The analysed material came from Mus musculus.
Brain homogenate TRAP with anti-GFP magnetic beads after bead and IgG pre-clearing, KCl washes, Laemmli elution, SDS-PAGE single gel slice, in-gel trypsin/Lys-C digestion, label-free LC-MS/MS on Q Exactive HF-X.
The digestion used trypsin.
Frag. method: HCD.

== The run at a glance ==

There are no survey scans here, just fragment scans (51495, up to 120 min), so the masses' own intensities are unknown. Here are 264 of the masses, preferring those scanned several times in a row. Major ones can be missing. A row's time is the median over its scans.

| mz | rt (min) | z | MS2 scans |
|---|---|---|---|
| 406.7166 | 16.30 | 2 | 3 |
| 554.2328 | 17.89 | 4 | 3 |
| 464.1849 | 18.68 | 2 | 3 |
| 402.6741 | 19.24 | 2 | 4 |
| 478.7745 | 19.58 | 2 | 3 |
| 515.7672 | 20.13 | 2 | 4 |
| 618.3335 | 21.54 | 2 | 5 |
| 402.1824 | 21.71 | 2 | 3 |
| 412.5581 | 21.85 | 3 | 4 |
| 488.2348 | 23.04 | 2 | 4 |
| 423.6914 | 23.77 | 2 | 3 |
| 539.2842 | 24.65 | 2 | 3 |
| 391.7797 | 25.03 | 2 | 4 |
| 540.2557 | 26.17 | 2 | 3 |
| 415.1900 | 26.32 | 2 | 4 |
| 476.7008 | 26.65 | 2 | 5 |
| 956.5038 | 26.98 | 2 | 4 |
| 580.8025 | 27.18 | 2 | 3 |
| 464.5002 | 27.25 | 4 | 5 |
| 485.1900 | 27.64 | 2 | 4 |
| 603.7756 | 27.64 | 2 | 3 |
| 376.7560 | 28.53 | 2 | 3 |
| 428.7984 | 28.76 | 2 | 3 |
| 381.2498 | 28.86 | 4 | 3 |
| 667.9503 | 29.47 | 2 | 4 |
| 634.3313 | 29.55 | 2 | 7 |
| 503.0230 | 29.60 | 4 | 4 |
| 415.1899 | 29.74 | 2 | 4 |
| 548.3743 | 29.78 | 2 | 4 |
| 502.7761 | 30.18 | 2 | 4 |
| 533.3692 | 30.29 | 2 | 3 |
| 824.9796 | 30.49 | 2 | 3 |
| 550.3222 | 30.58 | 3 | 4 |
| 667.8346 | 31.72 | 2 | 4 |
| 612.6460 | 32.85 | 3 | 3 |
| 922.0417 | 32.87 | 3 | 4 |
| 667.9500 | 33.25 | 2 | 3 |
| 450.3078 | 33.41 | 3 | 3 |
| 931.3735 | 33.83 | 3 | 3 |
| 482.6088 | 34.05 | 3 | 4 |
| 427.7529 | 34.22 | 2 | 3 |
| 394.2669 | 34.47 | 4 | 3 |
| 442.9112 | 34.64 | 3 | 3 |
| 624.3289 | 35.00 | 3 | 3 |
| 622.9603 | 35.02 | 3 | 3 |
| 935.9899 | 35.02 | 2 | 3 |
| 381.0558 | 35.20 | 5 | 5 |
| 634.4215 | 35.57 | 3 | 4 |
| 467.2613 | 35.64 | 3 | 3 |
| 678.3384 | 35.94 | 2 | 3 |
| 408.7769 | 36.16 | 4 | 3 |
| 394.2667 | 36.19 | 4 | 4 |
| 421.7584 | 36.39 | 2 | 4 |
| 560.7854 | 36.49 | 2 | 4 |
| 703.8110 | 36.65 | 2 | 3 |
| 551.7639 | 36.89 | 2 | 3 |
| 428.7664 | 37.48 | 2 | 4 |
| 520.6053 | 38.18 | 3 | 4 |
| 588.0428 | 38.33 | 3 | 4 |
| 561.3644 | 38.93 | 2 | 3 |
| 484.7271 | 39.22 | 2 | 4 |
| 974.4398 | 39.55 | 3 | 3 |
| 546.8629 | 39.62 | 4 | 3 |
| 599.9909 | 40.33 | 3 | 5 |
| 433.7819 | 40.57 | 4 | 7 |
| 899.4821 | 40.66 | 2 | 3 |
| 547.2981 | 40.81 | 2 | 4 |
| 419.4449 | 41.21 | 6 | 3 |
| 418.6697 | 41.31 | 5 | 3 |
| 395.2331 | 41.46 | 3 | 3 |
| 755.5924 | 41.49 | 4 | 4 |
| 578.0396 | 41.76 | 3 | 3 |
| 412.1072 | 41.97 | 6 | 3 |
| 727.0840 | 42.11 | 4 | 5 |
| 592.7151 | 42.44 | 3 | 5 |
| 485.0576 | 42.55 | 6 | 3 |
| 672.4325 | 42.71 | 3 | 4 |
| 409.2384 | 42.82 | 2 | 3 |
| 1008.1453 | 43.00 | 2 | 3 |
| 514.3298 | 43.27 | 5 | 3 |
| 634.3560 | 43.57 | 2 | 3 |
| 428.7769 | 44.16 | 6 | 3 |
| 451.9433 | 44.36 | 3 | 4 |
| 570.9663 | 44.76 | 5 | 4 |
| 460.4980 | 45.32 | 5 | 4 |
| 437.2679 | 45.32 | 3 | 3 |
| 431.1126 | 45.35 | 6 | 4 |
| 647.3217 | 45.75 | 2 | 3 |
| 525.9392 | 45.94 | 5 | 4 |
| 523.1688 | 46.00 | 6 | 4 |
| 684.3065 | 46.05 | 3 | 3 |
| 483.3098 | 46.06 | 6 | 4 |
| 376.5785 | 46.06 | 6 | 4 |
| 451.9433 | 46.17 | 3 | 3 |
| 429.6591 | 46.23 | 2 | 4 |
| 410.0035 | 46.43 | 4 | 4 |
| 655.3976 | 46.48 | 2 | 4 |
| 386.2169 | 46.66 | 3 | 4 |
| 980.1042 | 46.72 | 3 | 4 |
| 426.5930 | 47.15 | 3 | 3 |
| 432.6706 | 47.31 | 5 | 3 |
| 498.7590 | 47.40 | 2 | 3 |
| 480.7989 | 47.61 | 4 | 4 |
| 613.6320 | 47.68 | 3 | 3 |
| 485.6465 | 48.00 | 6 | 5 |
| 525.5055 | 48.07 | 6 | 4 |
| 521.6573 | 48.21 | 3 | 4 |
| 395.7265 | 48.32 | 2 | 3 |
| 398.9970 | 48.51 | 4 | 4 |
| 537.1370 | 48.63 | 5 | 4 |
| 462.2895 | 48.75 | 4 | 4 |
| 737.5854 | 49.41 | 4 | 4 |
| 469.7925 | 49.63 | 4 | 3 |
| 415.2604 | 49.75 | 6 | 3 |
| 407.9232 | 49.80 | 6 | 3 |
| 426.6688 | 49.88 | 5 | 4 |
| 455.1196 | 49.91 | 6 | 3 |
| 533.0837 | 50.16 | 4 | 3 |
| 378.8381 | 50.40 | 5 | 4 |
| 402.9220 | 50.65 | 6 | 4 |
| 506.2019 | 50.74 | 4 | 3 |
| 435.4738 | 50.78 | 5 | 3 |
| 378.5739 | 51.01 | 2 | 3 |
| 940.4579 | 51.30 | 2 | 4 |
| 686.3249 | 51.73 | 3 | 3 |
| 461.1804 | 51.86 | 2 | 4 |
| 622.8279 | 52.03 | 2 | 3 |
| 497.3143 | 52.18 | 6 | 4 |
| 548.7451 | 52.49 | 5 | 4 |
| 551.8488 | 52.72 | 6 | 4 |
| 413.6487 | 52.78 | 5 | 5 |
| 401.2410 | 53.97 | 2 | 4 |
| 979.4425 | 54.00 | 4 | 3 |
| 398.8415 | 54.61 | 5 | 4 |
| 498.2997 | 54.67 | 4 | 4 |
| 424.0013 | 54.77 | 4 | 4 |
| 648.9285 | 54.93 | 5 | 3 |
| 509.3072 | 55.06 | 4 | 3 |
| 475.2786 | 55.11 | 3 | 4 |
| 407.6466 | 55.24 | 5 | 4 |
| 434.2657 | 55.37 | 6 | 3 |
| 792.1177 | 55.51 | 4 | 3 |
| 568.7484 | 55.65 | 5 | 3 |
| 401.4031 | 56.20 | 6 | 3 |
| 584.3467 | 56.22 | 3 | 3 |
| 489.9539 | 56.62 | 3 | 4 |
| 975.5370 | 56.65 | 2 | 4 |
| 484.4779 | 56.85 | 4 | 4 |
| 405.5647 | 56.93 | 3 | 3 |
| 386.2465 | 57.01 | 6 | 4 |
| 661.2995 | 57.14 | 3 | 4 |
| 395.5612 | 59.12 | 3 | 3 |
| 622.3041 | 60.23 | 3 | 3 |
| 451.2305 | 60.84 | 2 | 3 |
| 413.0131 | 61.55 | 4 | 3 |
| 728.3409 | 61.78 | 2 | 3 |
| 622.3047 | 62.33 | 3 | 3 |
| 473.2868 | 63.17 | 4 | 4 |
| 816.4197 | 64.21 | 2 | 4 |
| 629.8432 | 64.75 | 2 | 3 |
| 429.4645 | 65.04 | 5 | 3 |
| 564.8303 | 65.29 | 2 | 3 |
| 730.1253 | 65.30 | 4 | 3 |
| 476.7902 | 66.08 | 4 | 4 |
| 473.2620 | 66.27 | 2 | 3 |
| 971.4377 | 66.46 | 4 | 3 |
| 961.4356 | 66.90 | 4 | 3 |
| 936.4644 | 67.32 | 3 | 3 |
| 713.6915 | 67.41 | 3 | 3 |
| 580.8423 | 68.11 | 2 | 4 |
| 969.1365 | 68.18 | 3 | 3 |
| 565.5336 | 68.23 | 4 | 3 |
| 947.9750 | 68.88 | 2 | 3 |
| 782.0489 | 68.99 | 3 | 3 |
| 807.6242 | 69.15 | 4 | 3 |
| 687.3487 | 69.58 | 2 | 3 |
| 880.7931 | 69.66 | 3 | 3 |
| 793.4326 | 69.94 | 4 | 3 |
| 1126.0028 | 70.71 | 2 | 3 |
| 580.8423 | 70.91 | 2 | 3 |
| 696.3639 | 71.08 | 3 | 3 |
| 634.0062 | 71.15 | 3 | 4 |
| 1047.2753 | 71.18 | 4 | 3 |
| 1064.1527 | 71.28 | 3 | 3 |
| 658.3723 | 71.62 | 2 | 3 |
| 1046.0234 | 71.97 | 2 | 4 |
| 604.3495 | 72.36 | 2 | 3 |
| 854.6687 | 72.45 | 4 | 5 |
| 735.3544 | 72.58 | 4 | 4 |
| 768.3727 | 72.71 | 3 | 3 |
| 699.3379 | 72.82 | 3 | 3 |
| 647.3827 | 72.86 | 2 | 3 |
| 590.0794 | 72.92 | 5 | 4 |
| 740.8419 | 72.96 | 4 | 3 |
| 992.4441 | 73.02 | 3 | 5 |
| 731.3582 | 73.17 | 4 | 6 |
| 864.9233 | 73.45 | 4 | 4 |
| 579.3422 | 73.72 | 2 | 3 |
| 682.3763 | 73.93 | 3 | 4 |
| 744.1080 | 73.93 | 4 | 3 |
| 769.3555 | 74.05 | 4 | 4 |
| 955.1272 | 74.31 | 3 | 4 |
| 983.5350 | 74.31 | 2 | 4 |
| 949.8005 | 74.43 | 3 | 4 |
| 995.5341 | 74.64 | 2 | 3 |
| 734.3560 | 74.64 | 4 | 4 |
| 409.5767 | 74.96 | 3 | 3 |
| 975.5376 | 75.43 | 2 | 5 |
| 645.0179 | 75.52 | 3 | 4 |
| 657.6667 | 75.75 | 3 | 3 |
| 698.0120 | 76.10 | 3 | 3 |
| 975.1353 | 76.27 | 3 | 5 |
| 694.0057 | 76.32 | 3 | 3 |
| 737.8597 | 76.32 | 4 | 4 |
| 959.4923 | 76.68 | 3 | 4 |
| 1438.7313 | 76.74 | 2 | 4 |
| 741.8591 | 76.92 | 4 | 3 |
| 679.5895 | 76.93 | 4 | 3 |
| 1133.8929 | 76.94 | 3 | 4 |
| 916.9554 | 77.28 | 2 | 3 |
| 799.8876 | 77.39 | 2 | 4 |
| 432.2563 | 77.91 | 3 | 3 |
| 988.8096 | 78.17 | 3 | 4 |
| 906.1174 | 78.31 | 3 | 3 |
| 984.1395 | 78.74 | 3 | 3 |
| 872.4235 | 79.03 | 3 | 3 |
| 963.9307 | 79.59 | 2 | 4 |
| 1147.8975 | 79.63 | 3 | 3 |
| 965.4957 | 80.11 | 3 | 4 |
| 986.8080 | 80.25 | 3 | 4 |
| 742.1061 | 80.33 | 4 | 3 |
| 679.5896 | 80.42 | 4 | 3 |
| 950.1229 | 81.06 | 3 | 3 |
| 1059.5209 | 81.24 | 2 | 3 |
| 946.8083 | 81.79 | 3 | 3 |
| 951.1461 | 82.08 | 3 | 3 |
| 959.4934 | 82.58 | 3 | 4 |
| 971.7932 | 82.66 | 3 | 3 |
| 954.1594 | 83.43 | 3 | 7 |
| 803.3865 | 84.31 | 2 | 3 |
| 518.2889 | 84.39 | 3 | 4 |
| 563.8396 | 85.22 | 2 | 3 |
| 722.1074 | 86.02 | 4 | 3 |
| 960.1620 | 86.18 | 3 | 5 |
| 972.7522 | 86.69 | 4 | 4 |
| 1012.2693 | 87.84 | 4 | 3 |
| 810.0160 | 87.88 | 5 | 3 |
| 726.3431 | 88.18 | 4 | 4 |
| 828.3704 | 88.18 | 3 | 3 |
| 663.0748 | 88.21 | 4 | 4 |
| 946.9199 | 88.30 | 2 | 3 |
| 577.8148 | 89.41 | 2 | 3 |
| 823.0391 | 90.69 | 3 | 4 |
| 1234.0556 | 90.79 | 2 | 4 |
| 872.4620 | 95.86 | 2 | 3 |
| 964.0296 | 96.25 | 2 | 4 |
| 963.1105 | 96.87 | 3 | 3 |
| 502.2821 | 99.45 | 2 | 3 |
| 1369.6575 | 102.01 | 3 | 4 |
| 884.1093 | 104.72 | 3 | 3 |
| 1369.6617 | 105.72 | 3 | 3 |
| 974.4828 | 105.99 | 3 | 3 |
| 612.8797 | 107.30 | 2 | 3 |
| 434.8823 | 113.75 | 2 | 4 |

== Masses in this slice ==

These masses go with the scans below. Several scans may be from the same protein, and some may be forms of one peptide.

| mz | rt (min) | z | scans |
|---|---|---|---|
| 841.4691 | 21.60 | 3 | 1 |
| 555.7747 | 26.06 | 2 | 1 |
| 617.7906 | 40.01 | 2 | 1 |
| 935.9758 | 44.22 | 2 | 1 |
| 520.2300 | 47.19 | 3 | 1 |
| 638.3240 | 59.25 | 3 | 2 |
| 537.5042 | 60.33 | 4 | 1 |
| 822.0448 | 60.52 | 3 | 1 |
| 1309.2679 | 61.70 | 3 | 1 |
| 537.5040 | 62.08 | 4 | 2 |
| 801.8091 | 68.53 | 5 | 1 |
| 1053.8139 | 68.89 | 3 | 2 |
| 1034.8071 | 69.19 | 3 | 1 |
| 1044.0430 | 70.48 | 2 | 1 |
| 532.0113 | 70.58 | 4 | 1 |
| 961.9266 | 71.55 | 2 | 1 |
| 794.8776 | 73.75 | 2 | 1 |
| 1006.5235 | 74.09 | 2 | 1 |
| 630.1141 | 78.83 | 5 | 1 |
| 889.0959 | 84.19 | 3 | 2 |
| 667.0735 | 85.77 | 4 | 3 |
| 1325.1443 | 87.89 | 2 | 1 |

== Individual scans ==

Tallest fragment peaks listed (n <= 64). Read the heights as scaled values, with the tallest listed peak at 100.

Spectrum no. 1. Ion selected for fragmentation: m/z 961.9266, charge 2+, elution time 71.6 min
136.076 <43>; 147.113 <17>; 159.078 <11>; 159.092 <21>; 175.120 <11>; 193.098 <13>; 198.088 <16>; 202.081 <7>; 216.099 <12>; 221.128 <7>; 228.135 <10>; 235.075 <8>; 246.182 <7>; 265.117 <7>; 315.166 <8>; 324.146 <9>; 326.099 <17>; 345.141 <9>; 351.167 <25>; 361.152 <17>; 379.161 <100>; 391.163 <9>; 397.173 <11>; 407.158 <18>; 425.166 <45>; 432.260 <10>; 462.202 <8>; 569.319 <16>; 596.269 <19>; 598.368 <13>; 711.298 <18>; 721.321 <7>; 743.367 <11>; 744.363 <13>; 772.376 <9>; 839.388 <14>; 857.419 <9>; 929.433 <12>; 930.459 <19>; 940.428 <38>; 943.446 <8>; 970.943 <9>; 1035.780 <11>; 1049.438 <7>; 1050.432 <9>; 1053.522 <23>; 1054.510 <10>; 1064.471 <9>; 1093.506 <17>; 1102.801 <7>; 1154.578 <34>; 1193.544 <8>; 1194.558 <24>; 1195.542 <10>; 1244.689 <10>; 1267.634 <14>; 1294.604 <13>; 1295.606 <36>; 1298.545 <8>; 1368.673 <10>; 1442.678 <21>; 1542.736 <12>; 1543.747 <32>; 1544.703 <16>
Sequence: ASGYTFTNYWM[Dioxidation]HWVK
Posterior probability: 60%
Runners-up: ASGYTFTNYW[Dioxidation]MHWVK 30%
Protein: IgM heavy chain VDJ region (X5J5C6)
Peak identities under the best match:
| m/z | ion |
|---|---|
| 136.076 | imm(Y) |
| 147.113 | y1 |
| 159.078 | b2 |
| 159.092 | imm(W) |
| 198.088 | b3-H2O |
| 216.099 | b3 |
| 246.182 | y2 |
| 351.167 | a4 |
| 361.152 | b4-H2O |
| 379.161 | b4 |
| 432.260 | y3 |
| 462.202 | b5-H2O |
| 569.319 | y4 |
| 1064.471 | y7-NH3 |
| 1195.542 | y8 |
| 1544.703 | y11 |

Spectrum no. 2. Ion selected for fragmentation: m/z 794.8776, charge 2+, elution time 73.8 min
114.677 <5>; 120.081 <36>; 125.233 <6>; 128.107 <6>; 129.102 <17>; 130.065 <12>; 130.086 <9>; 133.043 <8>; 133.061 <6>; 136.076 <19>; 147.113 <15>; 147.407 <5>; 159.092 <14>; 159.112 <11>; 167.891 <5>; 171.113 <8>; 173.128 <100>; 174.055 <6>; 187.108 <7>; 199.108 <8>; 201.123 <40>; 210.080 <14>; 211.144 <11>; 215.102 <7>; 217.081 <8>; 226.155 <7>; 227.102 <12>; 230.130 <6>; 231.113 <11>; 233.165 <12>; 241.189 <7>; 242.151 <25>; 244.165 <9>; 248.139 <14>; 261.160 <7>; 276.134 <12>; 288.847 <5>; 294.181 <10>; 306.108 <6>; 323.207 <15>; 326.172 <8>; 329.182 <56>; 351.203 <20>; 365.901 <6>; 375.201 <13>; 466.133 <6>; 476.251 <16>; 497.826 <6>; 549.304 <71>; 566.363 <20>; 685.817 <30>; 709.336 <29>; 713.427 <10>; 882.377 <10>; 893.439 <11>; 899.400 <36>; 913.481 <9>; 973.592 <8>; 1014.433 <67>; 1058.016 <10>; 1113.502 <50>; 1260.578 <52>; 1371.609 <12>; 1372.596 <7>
Sequence: SIQFVDW[Trp->Kynurenin]C[Carbamidomethyl]PTGFK
Posterior probability: 90%
Protein: Tubulin alpha-1B chain (Tuba1b, P05213) (or a close relative)
Peak identities:
| m/z | ion |
|---|---|
| 120.081 | imm(F) |
| 129.102 | y1-H2O |
| 130.086 | y1-NH3 |
| 133.043 | imm(C(cam)) |
| 147.113 | y1 |
| 159.092 | imm(W) |
| 171.113 | internal PT-CO |
| 173.128 | a2 |
| 187.108 | internal VD-CO |
| 199.108 | internal PT |
| 201.123 | b2 |
| 215.102 | internal VD |
| 242.151 | internal IQ |
| 248.139 | internal QF-CO |
| 276.134 | internal QF |
| 294.181 | y2 |
| 306.108 | internal DW[Trp->Kynurenin] |
| 329.182 | b3 |
| 351.203 | y3 |
| 375.201 | internal QFV |
| 476.251 | b4 |
| 549.304 | y5 |
| 685.817 | y11-H2O^2 |
| 709.336 | y6 |
| 882.377 | y7-NH3 |
| 899.400 | y7 |
| 1014.433 | y8 |
| 1113.502 | y9 |
| 1260.578 | y10 |
| 1371.609 | y11-NH3 |

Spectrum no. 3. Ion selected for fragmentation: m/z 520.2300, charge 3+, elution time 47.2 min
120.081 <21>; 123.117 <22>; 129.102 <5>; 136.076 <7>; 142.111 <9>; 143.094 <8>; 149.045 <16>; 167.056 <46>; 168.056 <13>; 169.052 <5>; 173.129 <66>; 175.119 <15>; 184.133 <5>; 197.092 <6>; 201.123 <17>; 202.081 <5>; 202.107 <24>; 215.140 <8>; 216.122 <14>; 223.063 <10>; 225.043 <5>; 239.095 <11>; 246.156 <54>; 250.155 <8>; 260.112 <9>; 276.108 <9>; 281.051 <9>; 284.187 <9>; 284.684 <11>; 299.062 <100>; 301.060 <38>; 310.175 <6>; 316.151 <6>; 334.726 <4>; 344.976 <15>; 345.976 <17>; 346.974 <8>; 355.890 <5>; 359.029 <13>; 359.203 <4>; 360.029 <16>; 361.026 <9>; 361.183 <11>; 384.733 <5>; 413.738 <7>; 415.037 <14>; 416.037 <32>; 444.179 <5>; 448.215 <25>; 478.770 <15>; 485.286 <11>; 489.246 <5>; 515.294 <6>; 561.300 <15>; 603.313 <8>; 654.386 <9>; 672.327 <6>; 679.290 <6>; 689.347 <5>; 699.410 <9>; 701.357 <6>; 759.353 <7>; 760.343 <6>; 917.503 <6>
Sequence: SLDIQC[Carbamidomethyl]EQLSDAR with an aluminium ion in place of three protons (+23.958 Da) (unlocalised)
Posterior probability: 90%
Protein: Ribonuclease inhibitor (Rnh1, Q91VI7)
Peak identities:
| m/z | ion |
|---|---|
| 173.129 | a2 |
| 175.119 | y1 |
| 201.123 | b2 |
| 246.156 | y2 |
| 316.151 | b3 |
| 361.183 | y3 |
| 448.215 | y4 |
| 561.300 | y5 |
| 672.327 | y6-NH3 |

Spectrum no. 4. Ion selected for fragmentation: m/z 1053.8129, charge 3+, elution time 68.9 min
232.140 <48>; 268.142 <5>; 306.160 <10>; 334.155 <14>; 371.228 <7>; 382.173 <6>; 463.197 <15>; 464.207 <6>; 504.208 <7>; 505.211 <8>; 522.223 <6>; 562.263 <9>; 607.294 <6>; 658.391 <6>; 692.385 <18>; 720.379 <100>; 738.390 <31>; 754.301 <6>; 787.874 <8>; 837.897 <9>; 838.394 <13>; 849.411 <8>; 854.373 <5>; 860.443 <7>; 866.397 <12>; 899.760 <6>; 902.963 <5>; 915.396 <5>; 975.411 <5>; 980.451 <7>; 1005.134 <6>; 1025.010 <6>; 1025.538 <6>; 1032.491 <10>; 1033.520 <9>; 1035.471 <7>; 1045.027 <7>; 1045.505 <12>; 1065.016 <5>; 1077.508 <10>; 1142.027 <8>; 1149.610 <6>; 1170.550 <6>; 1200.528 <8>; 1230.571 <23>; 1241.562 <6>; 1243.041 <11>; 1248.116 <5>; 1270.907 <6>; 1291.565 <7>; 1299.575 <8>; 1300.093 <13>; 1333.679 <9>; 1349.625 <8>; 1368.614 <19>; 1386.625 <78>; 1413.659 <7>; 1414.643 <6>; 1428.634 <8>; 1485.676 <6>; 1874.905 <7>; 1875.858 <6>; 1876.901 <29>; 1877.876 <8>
Sequence: FWEVISDEHGIDPTGSYH[Carbamidomethyl]GDSDLQLER
Posterior probability: 20%
Runners-up: FWEVISDEHGIDPTGSYHGD[Carbamidomethyl]SDLQLER 10%
Protein: Tubulin beta-2A chain (Tubb2a, Q7TMM9) (or a close relative), if the peptide is right
Peak identities under the best match:
| m/z | ion |
|---|---|
| 306.160 | a2 |
| 334.155 | b2 |
| 463.197 | b3 |
| 562.263 | b4 |
| 658.391 | y5 |
| 860.443 | y7 |
| 866.397 | y15^2 |
| 915.396 | y16-NH3^2 |
| 980.451 | y17^2 |
| 1032.491 | y9 |
| 1077.508 | y19^2 |
| 1142.027 | y20^2 |
| 1200.528 | b10 |
| 1243.041 | y22^2 |
| 1299.575 | y23^2 |
| 1413.659 | y25^2 |
| 1428.634 | b12 |

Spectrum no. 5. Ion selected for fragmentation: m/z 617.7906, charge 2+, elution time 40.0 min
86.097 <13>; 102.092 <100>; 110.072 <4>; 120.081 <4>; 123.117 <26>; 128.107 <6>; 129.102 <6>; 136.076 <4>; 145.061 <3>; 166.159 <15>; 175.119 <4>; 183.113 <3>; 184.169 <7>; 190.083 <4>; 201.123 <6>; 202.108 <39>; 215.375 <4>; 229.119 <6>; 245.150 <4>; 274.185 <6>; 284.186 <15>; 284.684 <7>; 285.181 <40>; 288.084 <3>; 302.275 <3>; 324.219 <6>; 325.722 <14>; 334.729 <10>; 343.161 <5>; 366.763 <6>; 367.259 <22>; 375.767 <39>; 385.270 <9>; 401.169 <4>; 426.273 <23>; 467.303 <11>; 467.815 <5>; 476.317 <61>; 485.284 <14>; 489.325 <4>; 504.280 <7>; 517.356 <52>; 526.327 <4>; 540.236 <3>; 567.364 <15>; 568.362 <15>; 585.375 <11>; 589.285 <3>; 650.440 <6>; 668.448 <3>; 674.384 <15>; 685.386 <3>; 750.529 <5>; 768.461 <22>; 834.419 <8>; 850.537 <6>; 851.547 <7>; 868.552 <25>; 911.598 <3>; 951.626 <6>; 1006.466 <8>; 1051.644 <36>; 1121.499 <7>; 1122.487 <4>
Sequence: LDD[Carbamidomethyl]C[Carbamidomethyl]GLTEVR
Posterior probability: 40%
Protein: Ribonuclease inhibitor (Rnh1, Q91VI7), if the peptide is right
Peak identities:
| m/z | ion |
|---|---|
| 86.097 | imm(L/I) |
| 175.119 | y1 |
| 201.123 | a2 |
| 229.119 | b2 |
| 274.185 | y2 |
| 401.169 | b3 |
| 504.280 | y4 |
| 674.384 | y6 |
| 834.419 | y7 |
| 1006.466 | y8 |
| 1121.499 | y9 |

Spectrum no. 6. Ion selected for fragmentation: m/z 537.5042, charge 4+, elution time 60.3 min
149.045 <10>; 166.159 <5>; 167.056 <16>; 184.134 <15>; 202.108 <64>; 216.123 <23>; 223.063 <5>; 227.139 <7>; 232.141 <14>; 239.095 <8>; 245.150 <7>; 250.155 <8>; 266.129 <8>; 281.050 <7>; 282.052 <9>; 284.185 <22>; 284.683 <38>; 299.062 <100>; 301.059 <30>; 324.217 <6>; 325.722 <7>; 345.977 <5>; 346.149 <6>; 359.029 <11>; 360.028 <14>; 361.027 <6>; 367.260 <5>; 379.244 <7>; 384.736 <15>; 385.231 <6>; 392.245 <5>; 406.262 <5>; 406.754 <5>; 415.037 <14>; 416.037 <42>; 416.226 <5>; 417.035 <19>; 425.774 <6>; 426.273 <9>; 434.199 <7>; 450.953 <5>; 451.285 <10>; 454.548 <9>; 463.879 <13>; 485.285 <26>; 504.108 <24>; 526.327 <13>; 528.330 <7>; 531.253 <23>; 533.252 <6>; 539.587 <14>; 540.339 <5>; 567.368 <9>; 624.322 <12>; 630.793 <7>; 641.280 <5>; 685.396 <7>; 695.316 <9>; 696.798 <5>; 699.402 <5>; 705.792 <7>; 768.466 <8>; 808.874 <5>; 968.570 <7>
Sequence: QRPGQGLEWIGEIDPSDSY
Posterior probability: 60%
Protein: Immunoglobulin heavy variable 1-69 (Ighv1-69, A0A0G2JFS5), if the peptide is right
Peak identities:
| m/z | ion |
|---|---|
| 533.252 | p-NH3^4 |
| 624.322 | b6 |

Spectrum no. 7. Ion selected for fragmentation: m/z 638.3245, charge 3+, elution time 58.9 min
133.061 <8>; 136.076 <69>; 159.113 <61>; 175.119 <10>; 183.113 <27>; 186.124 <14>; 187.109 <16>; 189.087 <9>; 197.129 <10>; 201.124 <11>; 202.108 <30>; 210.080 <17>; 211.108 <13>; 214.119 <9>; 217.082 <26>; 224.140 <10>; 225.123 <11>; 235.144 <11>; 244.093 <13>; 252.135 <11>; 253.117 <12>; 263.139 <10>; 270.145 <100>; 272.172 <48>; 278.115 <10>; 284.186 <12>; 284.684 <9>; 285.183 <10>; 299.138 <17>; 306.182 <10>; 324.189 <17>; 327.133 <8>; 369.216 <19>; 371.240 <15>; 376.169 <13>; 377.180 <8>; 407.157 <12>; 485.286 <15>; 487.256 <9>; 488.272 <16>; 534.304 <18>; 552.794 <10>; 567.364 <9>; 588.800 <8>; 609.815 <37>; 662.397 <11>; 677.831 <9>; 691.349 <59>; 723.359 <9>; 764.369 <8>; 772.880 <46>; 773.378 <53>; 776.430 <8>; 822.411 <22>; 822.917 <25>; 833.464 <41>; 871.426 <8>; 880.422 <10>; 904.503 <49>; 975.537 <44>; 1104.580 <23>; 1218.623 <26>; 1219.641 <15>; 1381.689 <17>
Sequence: [Acetyl]-INVYYNEAAGNKYVPR
Posterior probability: 45%
Protein: Tubulin beta-2A chain (Tubb2a, Q7TMM9), if the peptide is right
Peak identities:
| m/z | ion |
|---|---|
| 136.076 | imm(Y) |
| 175.119 | y1 |
| 186.124 | y3^2 |
| 197.129 | internal VP |
| 214.119 | internal NV |
| 235.144 | internal VY-CO |
| 244.093 | internal NE |
| 252.135 | b2-H2O |
| 253.117 | b2-NH3 |
| 263.139 | internal VY |
| 270.145 | b2 |
| 272.172 | y2 |
| 278.115 | internal YN |
| 299.138 | internal YY-CO |
| 327.133 | internal YY |
| 369.216 | b3 |
| 371.240 | y3 |
| 377.180 | internal NVY |
| 407.157 | internal YNE |
| 488.272 | y9^2 |
| 534.304 | y4 |
| 552.794 | y10^2 |
| 609.815 | y11^2 |
| 662.397 | y5 |
| 691.349 | y12^2 |
| 764.369 | y13-NH3^2 |
| 772.880 | y13^2 |
| 773.378 | y13^2 iso1 |
| 822.411 | y14^2 |
| 822.917 | y14^2 iso1 |
| 833.464 | y7 |
| 904.503 | y8 |
| 975.537 | y9 |
| 1104.580 | y10 |
| 1218.623 | y11 |
| 1381.689 | y12 |

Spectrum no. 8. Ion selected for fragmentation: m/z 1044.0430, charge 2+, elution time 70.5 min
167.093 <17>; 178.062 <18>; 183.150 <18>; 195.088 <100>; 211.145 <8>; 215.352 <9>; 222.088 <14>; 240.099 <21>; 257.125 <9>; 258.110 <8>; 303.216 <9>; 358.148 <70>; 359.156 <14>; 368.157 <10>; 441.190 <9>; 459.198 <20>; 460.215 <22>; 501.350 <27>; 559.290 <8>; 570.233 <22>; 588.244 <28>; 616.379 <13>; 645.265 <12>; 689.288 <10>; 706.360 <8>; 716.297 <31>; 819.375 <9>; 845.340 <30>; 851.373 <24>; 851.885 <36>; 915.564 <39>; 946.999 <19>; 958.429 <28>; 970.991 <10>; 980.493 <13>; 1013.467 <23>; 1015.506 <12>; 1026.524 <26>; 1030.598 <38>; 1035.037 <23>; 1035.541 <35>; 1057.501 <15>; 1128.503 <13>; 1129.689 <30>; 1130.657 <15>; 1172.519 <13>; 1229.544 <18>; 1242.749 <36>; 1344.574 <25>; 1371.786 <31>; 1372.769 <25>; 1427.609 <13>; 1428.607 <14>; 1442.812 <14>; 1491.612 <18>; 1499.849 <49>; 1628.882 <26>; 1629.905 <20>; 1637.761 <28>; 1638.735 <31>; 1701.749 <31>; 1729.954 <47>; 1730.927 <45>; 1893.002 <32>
Sequence: GHYTEGAELVDSVLDVVRK
Posterior probability: 99%
Protein: Tubulin beta-2A chain (Tubb2a, Q7TMM9) (or a close relative)
Peak identities:
| m/z | ion |
|---|---|
| 167.093 | a2 |
| 195.088 | b2 |
| 240.099 | internal EGA-H2O |
| 258.110 | internal EGA |
| 303.216 | y2 |
| 358.148 | b3 |
| 359.156 | internal TEGA |
| 441.190 | b4-H2O |
| 459.198 | b4 |
| 501.350 | y4 |
| 570.233 | b5-H2O |
| 588.244 | b5 |
| 616.379 | y5 |
| 645.265 | b6 |
| 716.297 | b7 |
| 845.340 | b8 |
| 915.564 | y8 |
| 946.999 | y17^2 |
| 958.429 | b9 |
| 970.991 | b18^2 |
| 1030.598 | y9 |
| 1035.037 | p-H2O^2 |
| 1035.541 | p-NH3^2 |
| 1057.501 | b10 |
| 1172.519 | b11 |
| 1242.749 | y11 |
| 1371.786 | y12 |
| 1442.812 | y13 |
| 1499.849 | y14 |
| 1628.882 | y15 |
| 1729.954 | y16 |
| 1893.002 | y17 |

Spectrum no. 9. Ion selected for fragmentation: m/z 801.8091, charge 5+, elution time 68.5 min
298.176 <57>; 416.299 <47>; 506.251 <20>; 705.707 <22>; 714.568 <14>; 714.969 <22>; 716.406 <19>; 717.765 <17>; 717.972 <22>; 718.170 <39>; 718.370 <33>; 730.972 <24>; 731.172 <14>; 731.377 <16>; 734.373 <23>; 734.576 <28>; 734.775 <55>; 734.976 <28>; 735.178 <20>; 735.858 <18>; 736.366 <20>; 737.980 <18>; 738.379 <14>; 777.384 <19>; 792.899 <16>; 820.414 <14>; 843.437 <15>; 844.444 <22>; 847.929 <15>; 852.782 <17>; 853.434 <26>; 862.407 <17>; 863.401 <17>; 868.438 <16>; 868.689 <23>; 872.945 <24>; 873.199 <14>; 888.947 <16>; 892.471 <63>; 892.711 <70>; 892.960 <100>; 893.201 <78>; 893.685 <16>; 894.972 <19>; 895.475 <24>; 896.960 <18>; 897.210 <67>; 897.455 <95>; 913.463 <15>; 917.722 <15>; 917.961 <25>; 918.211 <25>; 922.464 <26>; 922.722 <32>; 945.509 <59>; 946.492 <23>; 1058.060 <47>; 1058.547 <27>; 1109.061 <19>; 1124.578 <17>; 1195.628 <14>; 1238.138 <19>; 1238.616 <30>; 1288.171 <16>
Sequence: LTTPTYGDLNHLVSATM[Carbamidomethyl]SGVTTC[Carbamidomethyl]LRFPGQLNADLRK
Posterior probability: 10%
Runners-up: LTTPTYGD[Carbamidomethyl]LNHLVSATMSGVTTC[Carbamidomethyl]LRFPGQLNADLRK 10%; [Carbamidomethyl]-LTTPTYGDLNHLVSATMSGVTTC[Carbamidomethyl]LRFPGQLNADLRK 10%; LTTPTYGDLNH[Carbamidomethyl]LVSATMSGVTTC[Carbamidomethyl]LRFPGQLNADLRK 5%
Protein: Tubulin beta-2A chain (Tubb2a, Q7TMM9) (or a close relative), if the peptide is right
Peak identities under the best match:
| m/z | ion |
|---|---|
| 298.176 | b3-H2O |
| 416.299 | y3 |
| 716.406 | y6 |
| 734.373 | b7 |
| 844.444 | y14^2 |
| 894.972 | y15^2 |
| 895.475 | y15^2 iso1 |
| 945.509 | y16^2 |
| 1058.060 | y19-H2O^2 |
| 1058.547 | y19-NH3^2 |
| 1109.061 | b21^2 |
| 1238.138 | y22-H2O^2 |
| 1238.616 | y22-NH3^2 |

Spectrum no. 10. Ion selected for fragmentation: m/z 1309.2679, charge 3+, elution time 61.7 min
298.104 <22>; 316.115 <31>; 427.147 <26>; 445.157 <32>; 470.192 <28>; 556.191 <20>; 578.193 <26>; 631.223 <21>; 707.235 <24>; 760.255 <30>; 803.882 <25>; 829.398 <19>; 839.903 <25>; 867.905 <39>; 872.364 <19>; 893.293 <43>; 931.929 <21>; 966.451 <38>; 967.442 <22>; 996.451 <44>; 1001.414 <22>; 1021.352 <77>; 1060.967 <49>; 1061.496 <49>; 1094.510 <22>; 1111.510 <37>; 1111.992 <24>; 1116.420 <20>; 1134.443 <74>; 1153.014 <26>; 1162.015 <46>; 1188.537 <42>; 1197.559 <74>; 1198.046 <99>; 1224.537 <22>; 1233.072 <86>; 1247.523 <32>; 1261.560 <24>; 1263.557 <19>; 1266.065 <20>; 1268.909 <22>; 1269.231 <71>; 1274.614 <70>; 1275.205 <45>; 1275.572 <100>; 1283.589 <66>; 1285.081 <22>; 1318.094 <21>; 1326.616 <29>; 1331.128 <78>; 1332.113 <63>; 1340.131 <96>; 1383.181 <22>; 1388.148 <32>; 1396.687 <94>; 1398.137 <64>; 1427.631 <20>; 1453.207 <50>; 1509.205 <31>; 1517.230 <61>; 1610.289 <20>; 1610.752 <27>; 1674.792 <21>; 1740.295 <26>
Sequence: RAAC[Carbamidomethyl]EQLHQQQQQQQEETTAATLLLQGEEEGEED
Posterior probability: 99%
Protein: Transcriptional activator protein Pur-alpha (Pura, P42669)
Peak identities:
| m/z | ion |
|---|---|
| 298.104 | internal GEE-H2O |
| 316.115 | internal GEE |
| 445.157 | internal GEEE |
| 578.193 | y5 |
| 707.235 | y6 |
| 803.882 | b13^2 |
| 829.398 | b7 |
| 867.905 | b14^2 |
| 893.293 | y8 |
| 931.929 | b15^2 |
| 966.451 | b8 |
| 996.451 | b16^2 |
| 1021.352 | y9 |
| 1060.967 | b17^2 |
| 1094.510 | b9 |
| 1111.510 | b18^2 |
| 1116.420 | y10-H2O |
| 1134.443 | y10 |
| 1153.014 | b19-H2O^2 |
| 1162.015 | b19^2 |
| 1188.537 | b20-H2O^2 |
| 1197.559 | b20^2 |
| 1224.537 | b21-NH3^2 |
| 1233.072 | b21^2 |
| 1247.523 | y11 |
| 1283.589 | b22^2 |
| 1331.128 | b23-H2O^2 |
| 1340.131 | b23^2 |
| 1388.148 | b24-NH3^2 |
| 1396.687 | b24^2 |
| 1453.207 | b25^2 |
| 1517.230 | b26^2 |
| 1610.289 | b28^2 |
| 1674.792 | b29^2 |

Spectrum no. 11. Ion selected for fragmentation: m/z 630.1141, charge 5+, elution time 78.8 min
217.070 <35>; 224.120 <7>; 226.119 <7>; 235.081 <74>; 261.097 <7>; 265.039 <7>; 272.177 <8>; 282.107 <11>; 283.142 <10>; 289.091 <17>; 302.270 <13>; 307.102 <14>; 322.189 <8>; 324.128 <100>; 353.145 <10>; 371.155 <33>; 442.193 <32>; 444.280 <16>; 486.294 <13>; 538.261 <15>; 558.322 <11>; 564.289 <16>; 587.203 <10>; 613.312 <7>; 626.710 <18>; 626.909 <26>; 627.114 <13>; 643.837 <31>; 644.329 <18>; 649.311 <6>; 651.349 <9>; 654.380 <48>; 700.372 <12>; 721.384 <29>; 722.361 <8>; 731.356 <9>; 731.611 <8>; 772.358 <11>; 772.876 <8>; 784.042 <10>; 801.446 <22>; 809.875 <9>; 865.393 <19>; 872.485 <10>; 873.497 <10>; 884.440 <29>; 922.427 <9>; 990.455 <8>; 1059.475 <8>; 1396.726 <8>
Sequence: QPSGKGLEWLAHIWWDDDKYYNP[Oxidation]ALK
Posterior probability: 40%
Protein: Immunoglobulin heavy variable 8-8 (Ighv8-8, A0A0A6YXQ0), if the peptide is right
Peak identities:
| m/z | ion |
|---|---|
| 226.119 | b2 |
| 322.189 | internal LAH |
| 353.145 | b4-NH3 |
| 444.280 | y4 |
| 538.261 | b6-NH3 |
| 558.322 | y5 |
| 564.289 | y9^2 |
| 626.710 | p-NH3^5 |
| 626.909 | p-NH3^5 iso1 |
| 627.114 | p-NH3^5 iso2 |
| 643.837 | b12-H2O^2 |
| 644.329 | b12-NH3^2 |
| 651.349 | b7-NH3 |
| 700.372 | b13-H2O^2 |
| 721.384 | y6 |
| 772.358 | y12^2 |
| 784.042 | y18^3 |
| 865.393 | y13^2 |
| 884.440 | y7 |
| 990.455 | y15^2 |
| 1059.475 | b18-NH3^2 |

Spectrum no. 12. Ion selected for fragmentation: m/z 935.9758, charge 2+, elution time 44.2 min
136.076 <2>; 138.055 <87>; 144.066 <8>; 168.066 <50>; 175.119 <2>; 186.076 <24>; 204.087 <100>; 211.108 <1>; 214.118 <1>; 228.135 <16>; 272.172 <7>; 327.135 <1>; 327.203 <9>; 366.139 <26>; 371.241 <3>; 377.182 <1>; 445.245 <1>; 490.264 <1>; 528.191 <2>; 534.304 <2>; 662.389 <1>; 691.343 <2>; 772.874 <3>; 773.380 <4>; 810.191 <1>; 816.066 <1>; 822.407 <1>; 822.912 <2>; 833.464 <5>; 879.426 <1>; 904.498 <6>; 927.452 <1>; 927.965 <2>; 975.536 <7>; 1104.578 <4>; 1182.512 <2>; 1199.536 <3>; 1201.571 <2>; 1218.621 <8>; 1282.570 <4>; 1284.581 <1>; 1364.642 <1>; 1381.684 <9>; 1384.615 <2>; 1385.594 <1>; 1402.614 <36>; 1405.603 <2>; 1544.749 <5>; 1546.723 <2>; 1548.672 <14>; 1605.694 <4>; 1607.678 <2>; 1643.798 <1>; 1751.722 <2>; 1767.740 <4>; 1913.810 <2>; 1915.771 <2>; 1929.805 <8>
Sequence: INVYYNEAAGNKYVPR
Posterior probability: 99%
Protein: Tubulin beta-2A chain (Tubb2a, Q7TMM9)
Peak identities:
| m/z | ion |
|---|---|
| 136.076 | imm(Y) |
| 175.119 | y1 |
| 211.108 | b2-NH3 |
| 228.135 | b2 |
| 272.172 | y2 |
| 327.203 | b3 |
| 371.241 | y3 |
| 490.264 | b4 |
| 534.304 | y4 |
| 662.389 | y5 |
| 691.343 | y12^2 |
| 772.874 | y13^2 |
| 773.380 | y13^2 iso1 |
| 822.407 | y14^2 |
| 822.912 | y14^2 iso1 |
| 833.464 | y7 |
| 879.426 | y15^2 |
| 904.498 | y8 |
| 927.452 | p-NH3^2 |
| 975.536 | y9 |
| 1104.578 | y10 |
| 1218.621 | y11 |
| 1364.642 | y12-NH3 |
| 1381.684 | y12 |
| 1544.749 | y13 |
| 1643.798 | y14 |

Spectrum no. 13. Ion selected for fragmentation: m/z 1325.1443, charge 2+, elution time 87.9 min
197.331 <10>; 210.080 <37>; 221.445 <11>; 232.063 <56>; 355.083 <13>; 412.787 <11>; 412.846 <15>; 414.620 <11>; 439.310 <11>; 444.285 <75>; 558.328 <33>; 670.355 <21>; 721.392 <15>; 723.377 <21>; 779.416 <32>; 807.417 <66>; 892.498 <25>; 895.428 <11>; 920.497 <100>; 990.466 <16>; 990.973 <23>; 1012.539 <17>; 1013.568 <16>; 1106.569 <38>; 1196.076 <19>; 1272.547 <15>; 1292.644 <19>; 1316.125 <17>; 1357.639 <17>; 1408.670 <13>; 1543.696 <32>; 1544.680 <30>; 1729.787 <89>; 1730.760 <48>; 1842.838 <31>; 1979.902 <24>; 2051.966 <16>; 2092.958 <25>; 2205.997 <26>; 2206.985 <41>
Sequence: GLEWLAHIWWDDDKYYNP[Oxidation]ALK
Posterior probability: 35%
Protein: Immunoglobulin heavy variable 8-8 (Ighv8-8, A0A0A6YXQ0), if the peptide is right
Peak identities:
| m/z | ion |
|---|---|
| 444.285 | y4 |
| 558.328 | y5 |
| 670.355 | b6 |
| 721.392 | y6 |
| 779.416 | a7 |
| 807.417 | b7 |
| 892.498 | a8 |
| 920.497 | b8 |
| 990.466 | y15^2 |
| 990.973 | y15^2 iso1 |
| 1012.539 | y8 |
| 1106.569 | b9 |
| 1292.644 | b10 |
| 1316.125 | p-H2O^2 |
| 1357.639 | y11 |
| 1543.696 | y12 |
| 1729.787 | y13 |
| 1842.838 | y14 |
| 1979.902 | y15 |
| 2205.997 | b17 |
| 2206.985 | b17 iso1 |

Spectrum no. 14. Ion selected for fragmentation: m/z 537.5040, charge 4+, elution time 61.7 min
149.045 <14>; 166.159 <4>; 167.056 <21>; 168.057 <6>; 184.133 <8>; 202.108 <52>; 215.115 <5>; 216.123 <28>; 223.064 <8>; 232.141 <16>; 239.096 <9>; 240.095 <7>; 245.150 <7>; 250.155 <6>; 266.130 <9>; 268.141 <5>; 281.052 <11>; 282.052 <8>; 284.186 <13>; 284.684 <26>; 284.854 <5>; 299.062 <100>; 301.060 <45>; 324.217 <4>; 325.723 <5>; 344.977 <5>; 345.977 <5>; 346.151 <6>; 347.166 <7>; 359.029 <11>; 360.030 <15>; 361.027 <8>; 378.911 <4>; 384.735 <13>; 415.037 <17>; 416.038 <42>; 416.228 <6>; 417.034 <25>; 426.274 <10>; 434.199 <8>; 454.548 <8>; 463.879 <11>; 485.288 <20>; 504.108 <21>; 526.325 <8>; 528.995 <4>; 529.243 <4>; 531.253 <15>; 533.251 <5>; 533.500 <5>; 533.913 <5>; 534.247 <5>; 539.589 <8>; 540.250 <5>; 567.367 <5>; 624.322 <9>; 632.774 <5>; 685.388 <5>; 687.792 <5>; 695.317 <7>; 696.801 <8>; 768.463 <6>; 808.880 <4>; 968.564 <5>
Sequence: QRPGQGLEWIGEIDPSDSY
Posterior probability: 60%
Protein: Immunoglobulin heavy variable 1-69 (Ighv1-69, A0A0G2JFS5), if the peptide is right
Peak identities:
| m/z | ion |
|---|---|
| 268.141 | b2-NH3 |
| 533.251 | p-NH3^4 |
| 533.500 | p-NH3^4 iso1 |
| 624.322 | b6 |

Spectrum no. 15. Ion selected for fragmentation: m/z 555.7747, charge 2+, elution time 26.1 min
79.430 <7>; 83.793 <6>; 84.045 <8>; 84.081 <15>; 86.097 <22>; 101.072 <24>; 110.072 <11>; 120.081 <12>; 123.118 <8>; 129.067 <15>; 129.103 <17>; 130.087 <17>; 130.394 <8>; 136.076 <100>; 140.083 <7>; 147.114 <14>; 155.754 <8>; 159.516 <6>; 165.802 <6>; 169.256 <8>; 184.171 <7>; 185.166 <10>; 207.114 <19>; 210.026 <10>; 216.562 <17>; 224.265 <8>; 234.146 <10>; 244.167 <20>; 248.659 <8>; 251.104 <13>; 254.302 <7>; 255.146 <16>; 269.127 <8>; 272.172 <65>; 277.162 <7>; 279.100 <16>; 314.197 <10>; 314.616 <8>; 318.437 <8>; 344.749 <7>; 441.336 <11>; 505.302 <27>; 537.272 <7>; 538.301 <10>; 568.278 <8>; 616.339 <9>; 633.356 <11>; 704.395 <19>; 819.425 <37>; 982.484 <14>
Sequence: GAYDAQGTLSK
Posterior probability: 99%
Protein: Isoform 4 of Myelin basic protein (Mbp, P04370-4) (or a close relative)
Peak identities:
| m/z | ion |
|---|---|
| 84.045 | imm(Q-NH3) |
| 84.081 | imm(K-NH3) |
| 86.097 | imm(L/I) |
| 101.072 | a2 |
| 129.067 | b2 |
| 129.103 | y1-H2O |
| 130.087 | y1-NH3 |
| 136.076 | imm(Y) |
| 147.114 | y1 |
| 234.146 | y2 |
| 251.104 | internal YD-CO |
| 279.100 | internal YD |
| 505.302 | y5 |
| 616.339 | y6-NH3 |
| 633.356 | y6 |
| 704.395 | y7 |
| 819.425 | y8 |
| 982.484 | y9 |

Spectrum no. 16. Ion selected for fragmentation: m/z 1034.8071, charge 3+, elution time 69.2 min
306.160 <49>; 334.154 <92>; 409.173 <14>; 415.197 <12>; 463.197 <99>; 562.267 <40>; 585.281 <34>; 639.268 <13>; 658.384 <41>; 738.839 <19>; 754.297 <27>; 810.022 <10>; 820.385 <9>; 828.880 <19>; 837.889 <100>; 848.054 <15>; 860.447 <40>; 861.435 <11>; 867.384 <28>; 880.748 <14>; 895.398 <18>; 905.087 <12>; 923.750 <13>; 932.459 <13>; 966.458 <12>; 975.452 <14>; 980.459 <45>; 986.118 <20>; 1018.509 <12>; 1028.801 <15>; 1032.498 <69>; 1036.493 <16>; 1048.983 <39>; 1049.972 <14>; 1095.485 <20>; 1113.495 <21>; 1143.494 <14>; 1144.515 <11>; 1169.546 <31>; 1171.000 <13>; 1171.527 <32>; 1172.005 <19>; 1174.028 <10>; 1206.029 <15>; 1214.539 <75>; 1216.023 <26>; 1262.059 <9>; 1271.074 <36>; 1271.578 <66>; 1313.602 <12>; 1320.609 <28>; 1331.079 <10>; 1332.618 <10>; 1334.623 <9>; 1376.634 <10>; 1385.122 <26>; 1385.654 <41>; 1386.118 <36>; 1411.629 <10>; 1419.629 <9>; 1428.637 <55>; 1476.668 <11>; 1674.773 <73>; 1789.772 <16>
Sequence: FWEVISDEHGIDPTGSYHGDSDLQLER
Posterior probability: 99%
Protein: Tubulin beta-2A chain (Tubb2a, Q7TMM9) (or a close relative)
Peak identities:
| m/z | ion |
|---|---|
| 306.160 | a2 |
| 334.154 | b2 |
| 409.173 | internal TGSY |
| 415.197 | internal WEV |
| 463.197 | b3 |
| 562.267 | b4 |
| 585.281 | y10^2 |
| 658.384 | y5 |
| 738.839 | y13^2 |
| 828.880 | y15-H2O^2 |
| 837.889 | y15^2 |
| 860.447 | y7 |
| 880.748 | y24^3 |
| 895.398 | y16^2 |
| 923.750 | y25^3 |
| 980.459 | y18^2 |
| 1028.801 | p-H2O^3 |
| 1032.498 | y9 |
| 1048.983 | y19^2 |
| 1113.495 | y20^2 |
| 1143.494 | b9 |
| 1169.546 | y10 |
| 1171.000 | y21^2 |
| 1206.029 | y22-NH3^2 |
| 1214.539 | y22^2 |
| 1262.059 | y23-H2O^2 |
| 1271.074 | y23^2 |
| 1271.578 | y23^2 iso1 |
| 1313.602 | b11 |
| 1320.609 | y24^2 |
| 1332.618 | y11 |
| 1376.634 | y25-NH3^2 |
| 1385.122 | y25^2 |
| 1419.629 | y12 |
| 1428.637 | b12 |
| 1476.668 | y13 |
| 1674.773 | y15 |
| 1789.772 | y16 |

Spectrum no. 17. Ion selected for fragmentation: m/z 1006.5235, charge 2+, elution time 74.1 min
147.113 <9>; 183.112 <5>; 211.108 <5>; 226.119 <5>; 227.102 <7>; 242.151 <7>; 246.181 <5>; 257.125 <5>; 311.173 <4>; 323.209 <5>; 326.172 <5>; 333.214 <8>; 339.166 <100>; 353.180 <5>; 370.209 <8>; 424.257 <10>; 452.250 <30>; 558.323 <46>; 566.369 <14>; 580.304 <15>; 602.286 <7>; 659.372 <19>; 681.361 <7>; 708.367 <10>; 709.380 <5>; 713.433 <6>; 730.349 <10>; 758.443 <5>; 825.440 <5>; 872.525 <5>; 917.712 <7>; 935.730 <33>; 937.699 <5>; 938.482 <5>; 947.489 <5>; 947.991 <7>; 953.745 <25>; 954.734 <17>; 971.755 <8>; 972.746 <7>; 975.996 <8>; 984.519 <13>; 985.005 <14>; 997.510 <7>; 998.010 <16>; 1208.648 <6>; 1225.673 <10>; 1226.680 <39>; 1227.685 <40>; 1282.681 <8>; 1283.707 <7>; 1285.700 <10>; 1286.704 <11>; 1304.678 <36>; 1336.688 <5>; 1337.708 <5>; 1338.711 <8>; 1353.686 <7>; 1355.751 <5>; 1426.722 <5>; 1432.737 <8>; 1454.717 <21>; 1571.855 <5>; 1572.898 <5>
Sequence: none found

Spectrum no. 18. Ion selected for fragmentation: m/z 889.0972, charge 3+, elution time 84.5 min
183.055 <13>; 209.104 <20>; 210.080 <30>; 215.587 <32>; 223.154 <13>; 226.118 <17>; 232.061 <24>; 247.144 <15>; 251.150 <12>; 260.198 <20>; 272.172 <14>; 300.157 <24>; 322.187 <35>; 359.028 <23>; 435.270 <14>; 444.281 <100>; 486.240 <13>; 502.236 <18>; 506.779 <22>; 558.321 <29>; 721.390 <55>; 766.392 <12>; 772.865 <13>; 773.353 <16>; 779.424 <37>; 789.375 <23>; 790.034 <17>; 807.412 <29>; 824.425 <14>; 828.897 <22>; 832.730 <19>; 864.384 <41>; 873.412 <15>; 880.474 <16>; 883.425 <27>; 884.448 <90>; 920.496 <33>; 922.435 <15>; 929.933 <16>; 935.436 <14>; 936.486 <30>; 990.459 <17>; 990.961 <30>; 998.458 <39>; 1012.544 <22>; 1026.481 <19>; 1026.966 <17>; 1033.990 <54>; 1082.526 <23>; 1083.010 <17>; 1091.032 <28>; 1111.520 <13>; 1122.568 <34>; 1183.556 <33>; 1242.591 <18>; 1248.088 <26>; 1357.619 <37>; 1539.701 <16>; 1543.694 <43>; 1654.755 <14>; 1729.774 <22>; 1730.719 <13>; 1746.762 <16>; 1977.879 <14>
Sequence: no confident match

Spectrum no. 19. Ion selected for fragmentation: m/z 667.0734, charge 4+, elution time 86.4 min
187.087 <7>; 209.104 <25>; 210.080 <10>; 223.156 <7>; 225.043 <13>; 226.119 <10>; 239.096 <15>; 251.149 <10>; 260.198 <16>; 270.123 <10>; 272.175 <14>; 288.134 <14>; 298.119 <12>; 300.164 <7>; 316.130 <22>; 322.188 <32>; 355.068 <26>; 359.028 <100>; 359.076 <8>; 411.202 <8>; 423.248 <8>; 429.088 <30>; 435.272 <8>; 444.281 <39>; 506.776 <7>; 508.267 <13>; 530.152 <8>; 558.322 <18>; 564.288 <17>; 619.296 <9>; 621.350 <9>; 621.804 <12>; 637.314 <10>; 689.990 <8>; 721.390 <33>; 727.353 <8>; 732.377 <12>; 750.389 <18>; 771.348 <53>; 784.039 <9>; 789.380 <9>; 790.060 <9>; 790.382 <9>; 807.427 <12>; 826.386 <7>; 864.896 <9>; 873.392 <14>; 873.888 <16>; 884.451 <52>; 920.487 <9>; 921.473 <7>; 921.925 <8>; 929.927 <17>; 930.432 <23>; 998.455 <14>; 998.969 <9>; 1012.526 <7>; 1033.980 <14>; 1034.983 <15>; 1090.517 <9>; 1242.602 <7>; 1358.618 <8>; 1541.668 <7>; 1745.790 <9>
Sequence: GLEWLAHIWW[Dioxidation]DDDKYYNPALK
Posterior probability: 20%
Runners-up: GLEWLAHIW[Dioxidation]WDDDKYYNPALK 15%
Protein: Immunoglobulin heavy variable 8-8 (Ighv8-8, A0A0A6YXQ0), if the peptide is right
Peak identities under the best match:
| m/z | ion |
|---|---|
| 260.198 | y2 |
| 322.188 | internal LAH |
| 435.272 | internal LAHI |
| 508.267 | internal WLAH |
| 727.353 | y17^3 |
| 771.348 | y12-H2O^2 |
| 789.380 | y18^3 |
| 807.427 | b7 |
| 864.896 | y13-NH3^2 |
| 873.392 | y13^2 |
| 873.888 | y13^2 iso1 |
| 920.487 | b8 |
| 929.927 | y14^2 |
| 930.432 | y14^2 iso1 |
| 998.455 | y15^2 |
| 1033.980 | y16^2 |
| 1090.517 | y17^2 |
| 1541.668 | y12-H2O |
| 1745.790 | y13 |

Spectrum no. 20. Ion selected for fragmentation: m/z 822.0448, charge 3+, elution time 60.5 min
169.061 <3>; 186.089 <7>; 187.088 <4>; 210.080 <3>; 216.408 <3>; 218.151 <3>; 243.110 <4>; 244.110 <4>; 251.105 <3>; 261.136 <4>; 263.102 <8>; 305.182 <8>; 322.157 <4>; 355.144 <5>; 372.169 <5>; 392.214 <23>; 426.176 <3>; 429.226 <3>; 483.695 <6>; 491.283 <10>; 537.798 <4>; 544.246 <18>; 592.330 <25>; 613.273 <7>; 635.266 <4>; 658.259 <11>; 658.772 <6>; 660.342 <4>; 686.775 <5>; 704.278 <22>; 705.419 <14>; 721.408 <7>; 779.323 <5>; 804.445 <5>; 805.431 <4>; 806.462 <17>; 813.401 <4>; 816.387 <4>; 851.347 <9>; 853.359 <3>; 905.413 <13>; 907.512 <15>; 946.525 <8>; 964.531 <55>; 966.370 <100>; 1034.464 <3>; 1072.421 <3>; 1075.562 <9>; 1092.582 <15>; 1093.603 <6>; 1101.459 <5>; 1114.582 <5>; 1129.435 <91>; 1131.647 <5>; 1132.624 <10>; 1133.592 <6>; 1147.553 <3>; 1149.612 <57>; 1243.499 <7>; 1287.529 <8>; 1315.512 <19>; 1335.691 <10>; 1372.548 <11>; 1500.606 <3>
Sequence: YTM[Oxidation]GDAPDFDRSQWLNEKFK
Posterior probability: 55%
Protein: Glutathione S-transferase Mu 1 (Gstm1, P10649), if the peptide is right
Peak identities:
| m/z | ion |
|---|---|
| 537.798 | y8-H2O^2 |
| 686.775 | b12^2 |
| 946.525 | y7-H2O |
| 964.531 | y7 |
| 1075.562 | y8-NH3 |
| 1092.582 | y8 |
| 1129.435 | b10 |
| 1372.548 | b12 |
| 1500.606 | b13 |

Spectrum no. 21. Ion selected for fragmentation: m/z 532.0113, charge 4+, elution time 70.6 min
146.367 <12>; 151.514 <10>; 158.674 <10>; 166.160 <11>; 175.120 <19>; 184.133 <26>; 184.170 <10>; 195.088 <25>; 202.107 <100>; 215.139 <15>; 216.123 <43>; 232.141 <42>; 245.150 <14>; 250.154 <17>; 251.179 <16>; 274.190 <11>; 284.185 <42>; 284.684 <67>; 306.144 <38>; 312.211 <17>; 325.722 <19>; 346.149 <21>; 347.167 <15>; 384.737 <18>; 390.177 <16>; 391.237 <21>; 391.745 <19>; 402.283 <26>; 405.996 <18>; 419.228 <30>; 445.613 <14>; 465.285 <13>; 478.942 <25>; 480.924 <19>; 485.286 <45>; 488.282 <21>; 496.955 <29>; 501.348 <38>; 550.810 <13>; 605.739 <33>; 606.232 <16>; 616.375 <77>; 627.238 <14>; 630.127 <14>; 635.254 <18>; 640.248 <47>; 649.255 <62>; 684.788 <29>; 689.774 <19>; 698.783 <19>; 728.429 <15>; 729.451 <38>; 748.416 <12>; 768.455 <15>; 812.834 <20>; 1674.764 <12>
Sequence: GHYTEGAELVDSVLDVVRK with a calcium ion in place of two protons (+37.947 Da) (unlocalised)
Posterior probability: 40%
Protein: Tubulin beta-2A chain (Tubb2a, Q7TMM9) (or a close relative), if the peptide is right
Peak identities:
| m/z | ion |
|---|---|
| 195.088 | b2 |
| 251.179 | y4^2 |
| 402.283 | y3 |
| 501.348 | y4 |
| 605.739 | b11^2 |
| 616.375 | y5 |
| 640.248 | b12-H2O^2 |
| 649.255 | b12^2 |
| 689.774 | b13-H2O^2 |
| 698.783 | b13^2 |
| 729.451 | y6 |
| 812.834 | b15^2 |

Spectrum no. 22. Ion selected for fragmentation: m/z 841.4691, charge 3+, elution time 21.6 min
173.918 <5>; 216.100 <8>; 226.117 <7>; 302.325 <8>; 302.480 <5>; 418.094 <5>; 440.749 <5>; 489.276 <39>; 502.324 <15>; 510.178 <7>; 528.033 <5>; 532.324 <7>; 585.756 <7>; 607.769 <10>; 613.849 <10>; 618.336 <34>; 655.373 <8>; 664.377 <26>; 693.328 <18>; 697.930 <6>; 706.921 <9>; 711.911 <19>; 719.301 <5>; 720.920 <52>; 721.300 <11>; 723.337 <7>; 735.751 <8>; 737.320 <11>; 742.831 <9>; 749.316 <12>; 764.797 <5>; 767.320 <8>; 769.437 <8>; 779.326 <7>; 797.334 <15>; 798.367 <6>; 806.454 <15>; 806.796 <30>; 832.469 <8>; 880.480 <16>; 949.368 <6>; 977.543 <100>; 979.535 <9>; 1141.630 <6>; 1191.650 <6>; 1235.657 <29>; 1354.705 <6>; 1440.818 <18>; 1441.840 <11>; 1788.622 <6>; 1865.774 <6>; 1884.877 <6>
Sequence: unidentified

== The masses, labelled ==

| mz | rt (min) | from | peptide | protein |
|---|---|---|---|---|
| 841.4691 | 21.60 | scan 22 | no label | - |
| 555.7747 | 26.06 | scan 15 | GAYDAQGTLSK | Mbp (or a close relative) |
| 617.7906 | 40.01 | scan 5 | LDD[Carbamidomethyl]C[Carbamidomethyl]GLTEVR (only a guess) | Rnh1, if the peptide is right |
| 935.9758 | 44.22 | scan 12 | INVYYNEAAGNKYVPR | Tubb2a |
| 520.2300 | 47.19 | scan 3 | SLDIQC[Carbamidomethyl]EQLSDAR, carrying an aluminium ion in place of three protons (+23.958 Da) at an undetermined site | Rnh1 |
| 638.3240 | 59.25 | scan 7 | [Acetyl]-INVYYNEAAGNKYVPR (only a guess) | Tubb2a, if the peptide is right |
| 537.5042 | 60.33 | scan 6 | QRPGQGLEWIGEIDPSDSY (uncertain) | Ighv1-69, if the peptide is right |
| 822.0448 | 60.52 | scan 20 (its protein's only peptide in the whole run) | YTM[Oxidation]GDAPDFDRSQWLNEKFK (uncertain) | Gstm1, if the peptide is right (rests on one peptide) |
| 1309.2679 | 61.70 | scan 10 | RAAC[Carbamidomethyl]EQLHQQQQQQQEETTAATLLLQGEEEGEED | Pura |
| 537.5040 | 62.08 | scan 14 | QRPGQGLEWIGEIDPSDSY (uncertain) | Ighv1-69, if the peptide is right |
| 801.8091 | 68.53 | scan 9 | LTTPTYGDLNHLVSATM[Carbamidomethyl]SGVTTC[Carbamidomethyl]LRFPGQLNADLRK (only a guess) | Tubb2a (or a close relative), if the peptide is right |
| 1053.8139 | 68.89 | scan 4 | FWEVISDEHGIDPTGSYH[Carbamidomethyl]GDSDLQLER (only a guess) | Tubb2a (or a close relative), if the peptide is right |
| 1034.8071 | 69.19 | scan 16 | FWEVISDEHGIDPTGSYHGDSDLQLER | Tubb2a (or a close relative) |
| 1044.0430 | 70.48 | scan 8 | GHYTEGAELVDSVLDVVRK | Tubb2a (or a close relative) |
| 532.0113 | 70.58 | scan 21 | GHYTEGAELVDSVLDVVRK with a calcium ion in place of two protons (+37.947 Da); the site is not settled (only a guess) | Tubb2a (or a close relative), if the peptide is right |
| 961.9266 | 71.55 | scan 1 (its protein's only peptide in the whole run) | ASGYTFTNYWM[Dioxidation]HWVK (site uncertain) | IgM heavy chain VDJ region (X5J5C6) (rests on one peptide) |
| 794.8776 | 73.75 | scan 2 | SIQFVDW[Trp->Kynurenin]C[Carbamidomethyl]PTGFK | Tuba1b (or a close relative) |
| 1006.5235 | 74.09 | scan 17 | no label | - |
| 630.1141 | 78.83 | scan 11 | QPSGKGLEWLAHIWWDDDKYYNP[Oxidation]ALK (only a guess) | Ighv8-8, if the peptide is right |
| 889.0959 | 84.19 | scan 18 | no label | - |
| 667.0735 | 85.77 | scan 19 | GLEWLAHIWW[Dioxidation]DDDKYYNPALK (only a guess) | Ighv8-8, if the peptide is right |
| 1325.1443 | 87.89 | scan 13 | GLEWLAHIWWDDDKYYNP[Oxidation]ALK (only a guess) | Ighv8-8, if the peptide is right |

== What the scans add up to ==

- Scans 8, 12 and 16: 3 peptides of Tubulin beta-2A chain (Tubb2a, Q7TMM9). These scans cover residues 20-62 and 104-122 of its 445 residues. 2 of the peptides could also come from a close relative. Scans 4, 7, 9 and 21 may belong here too.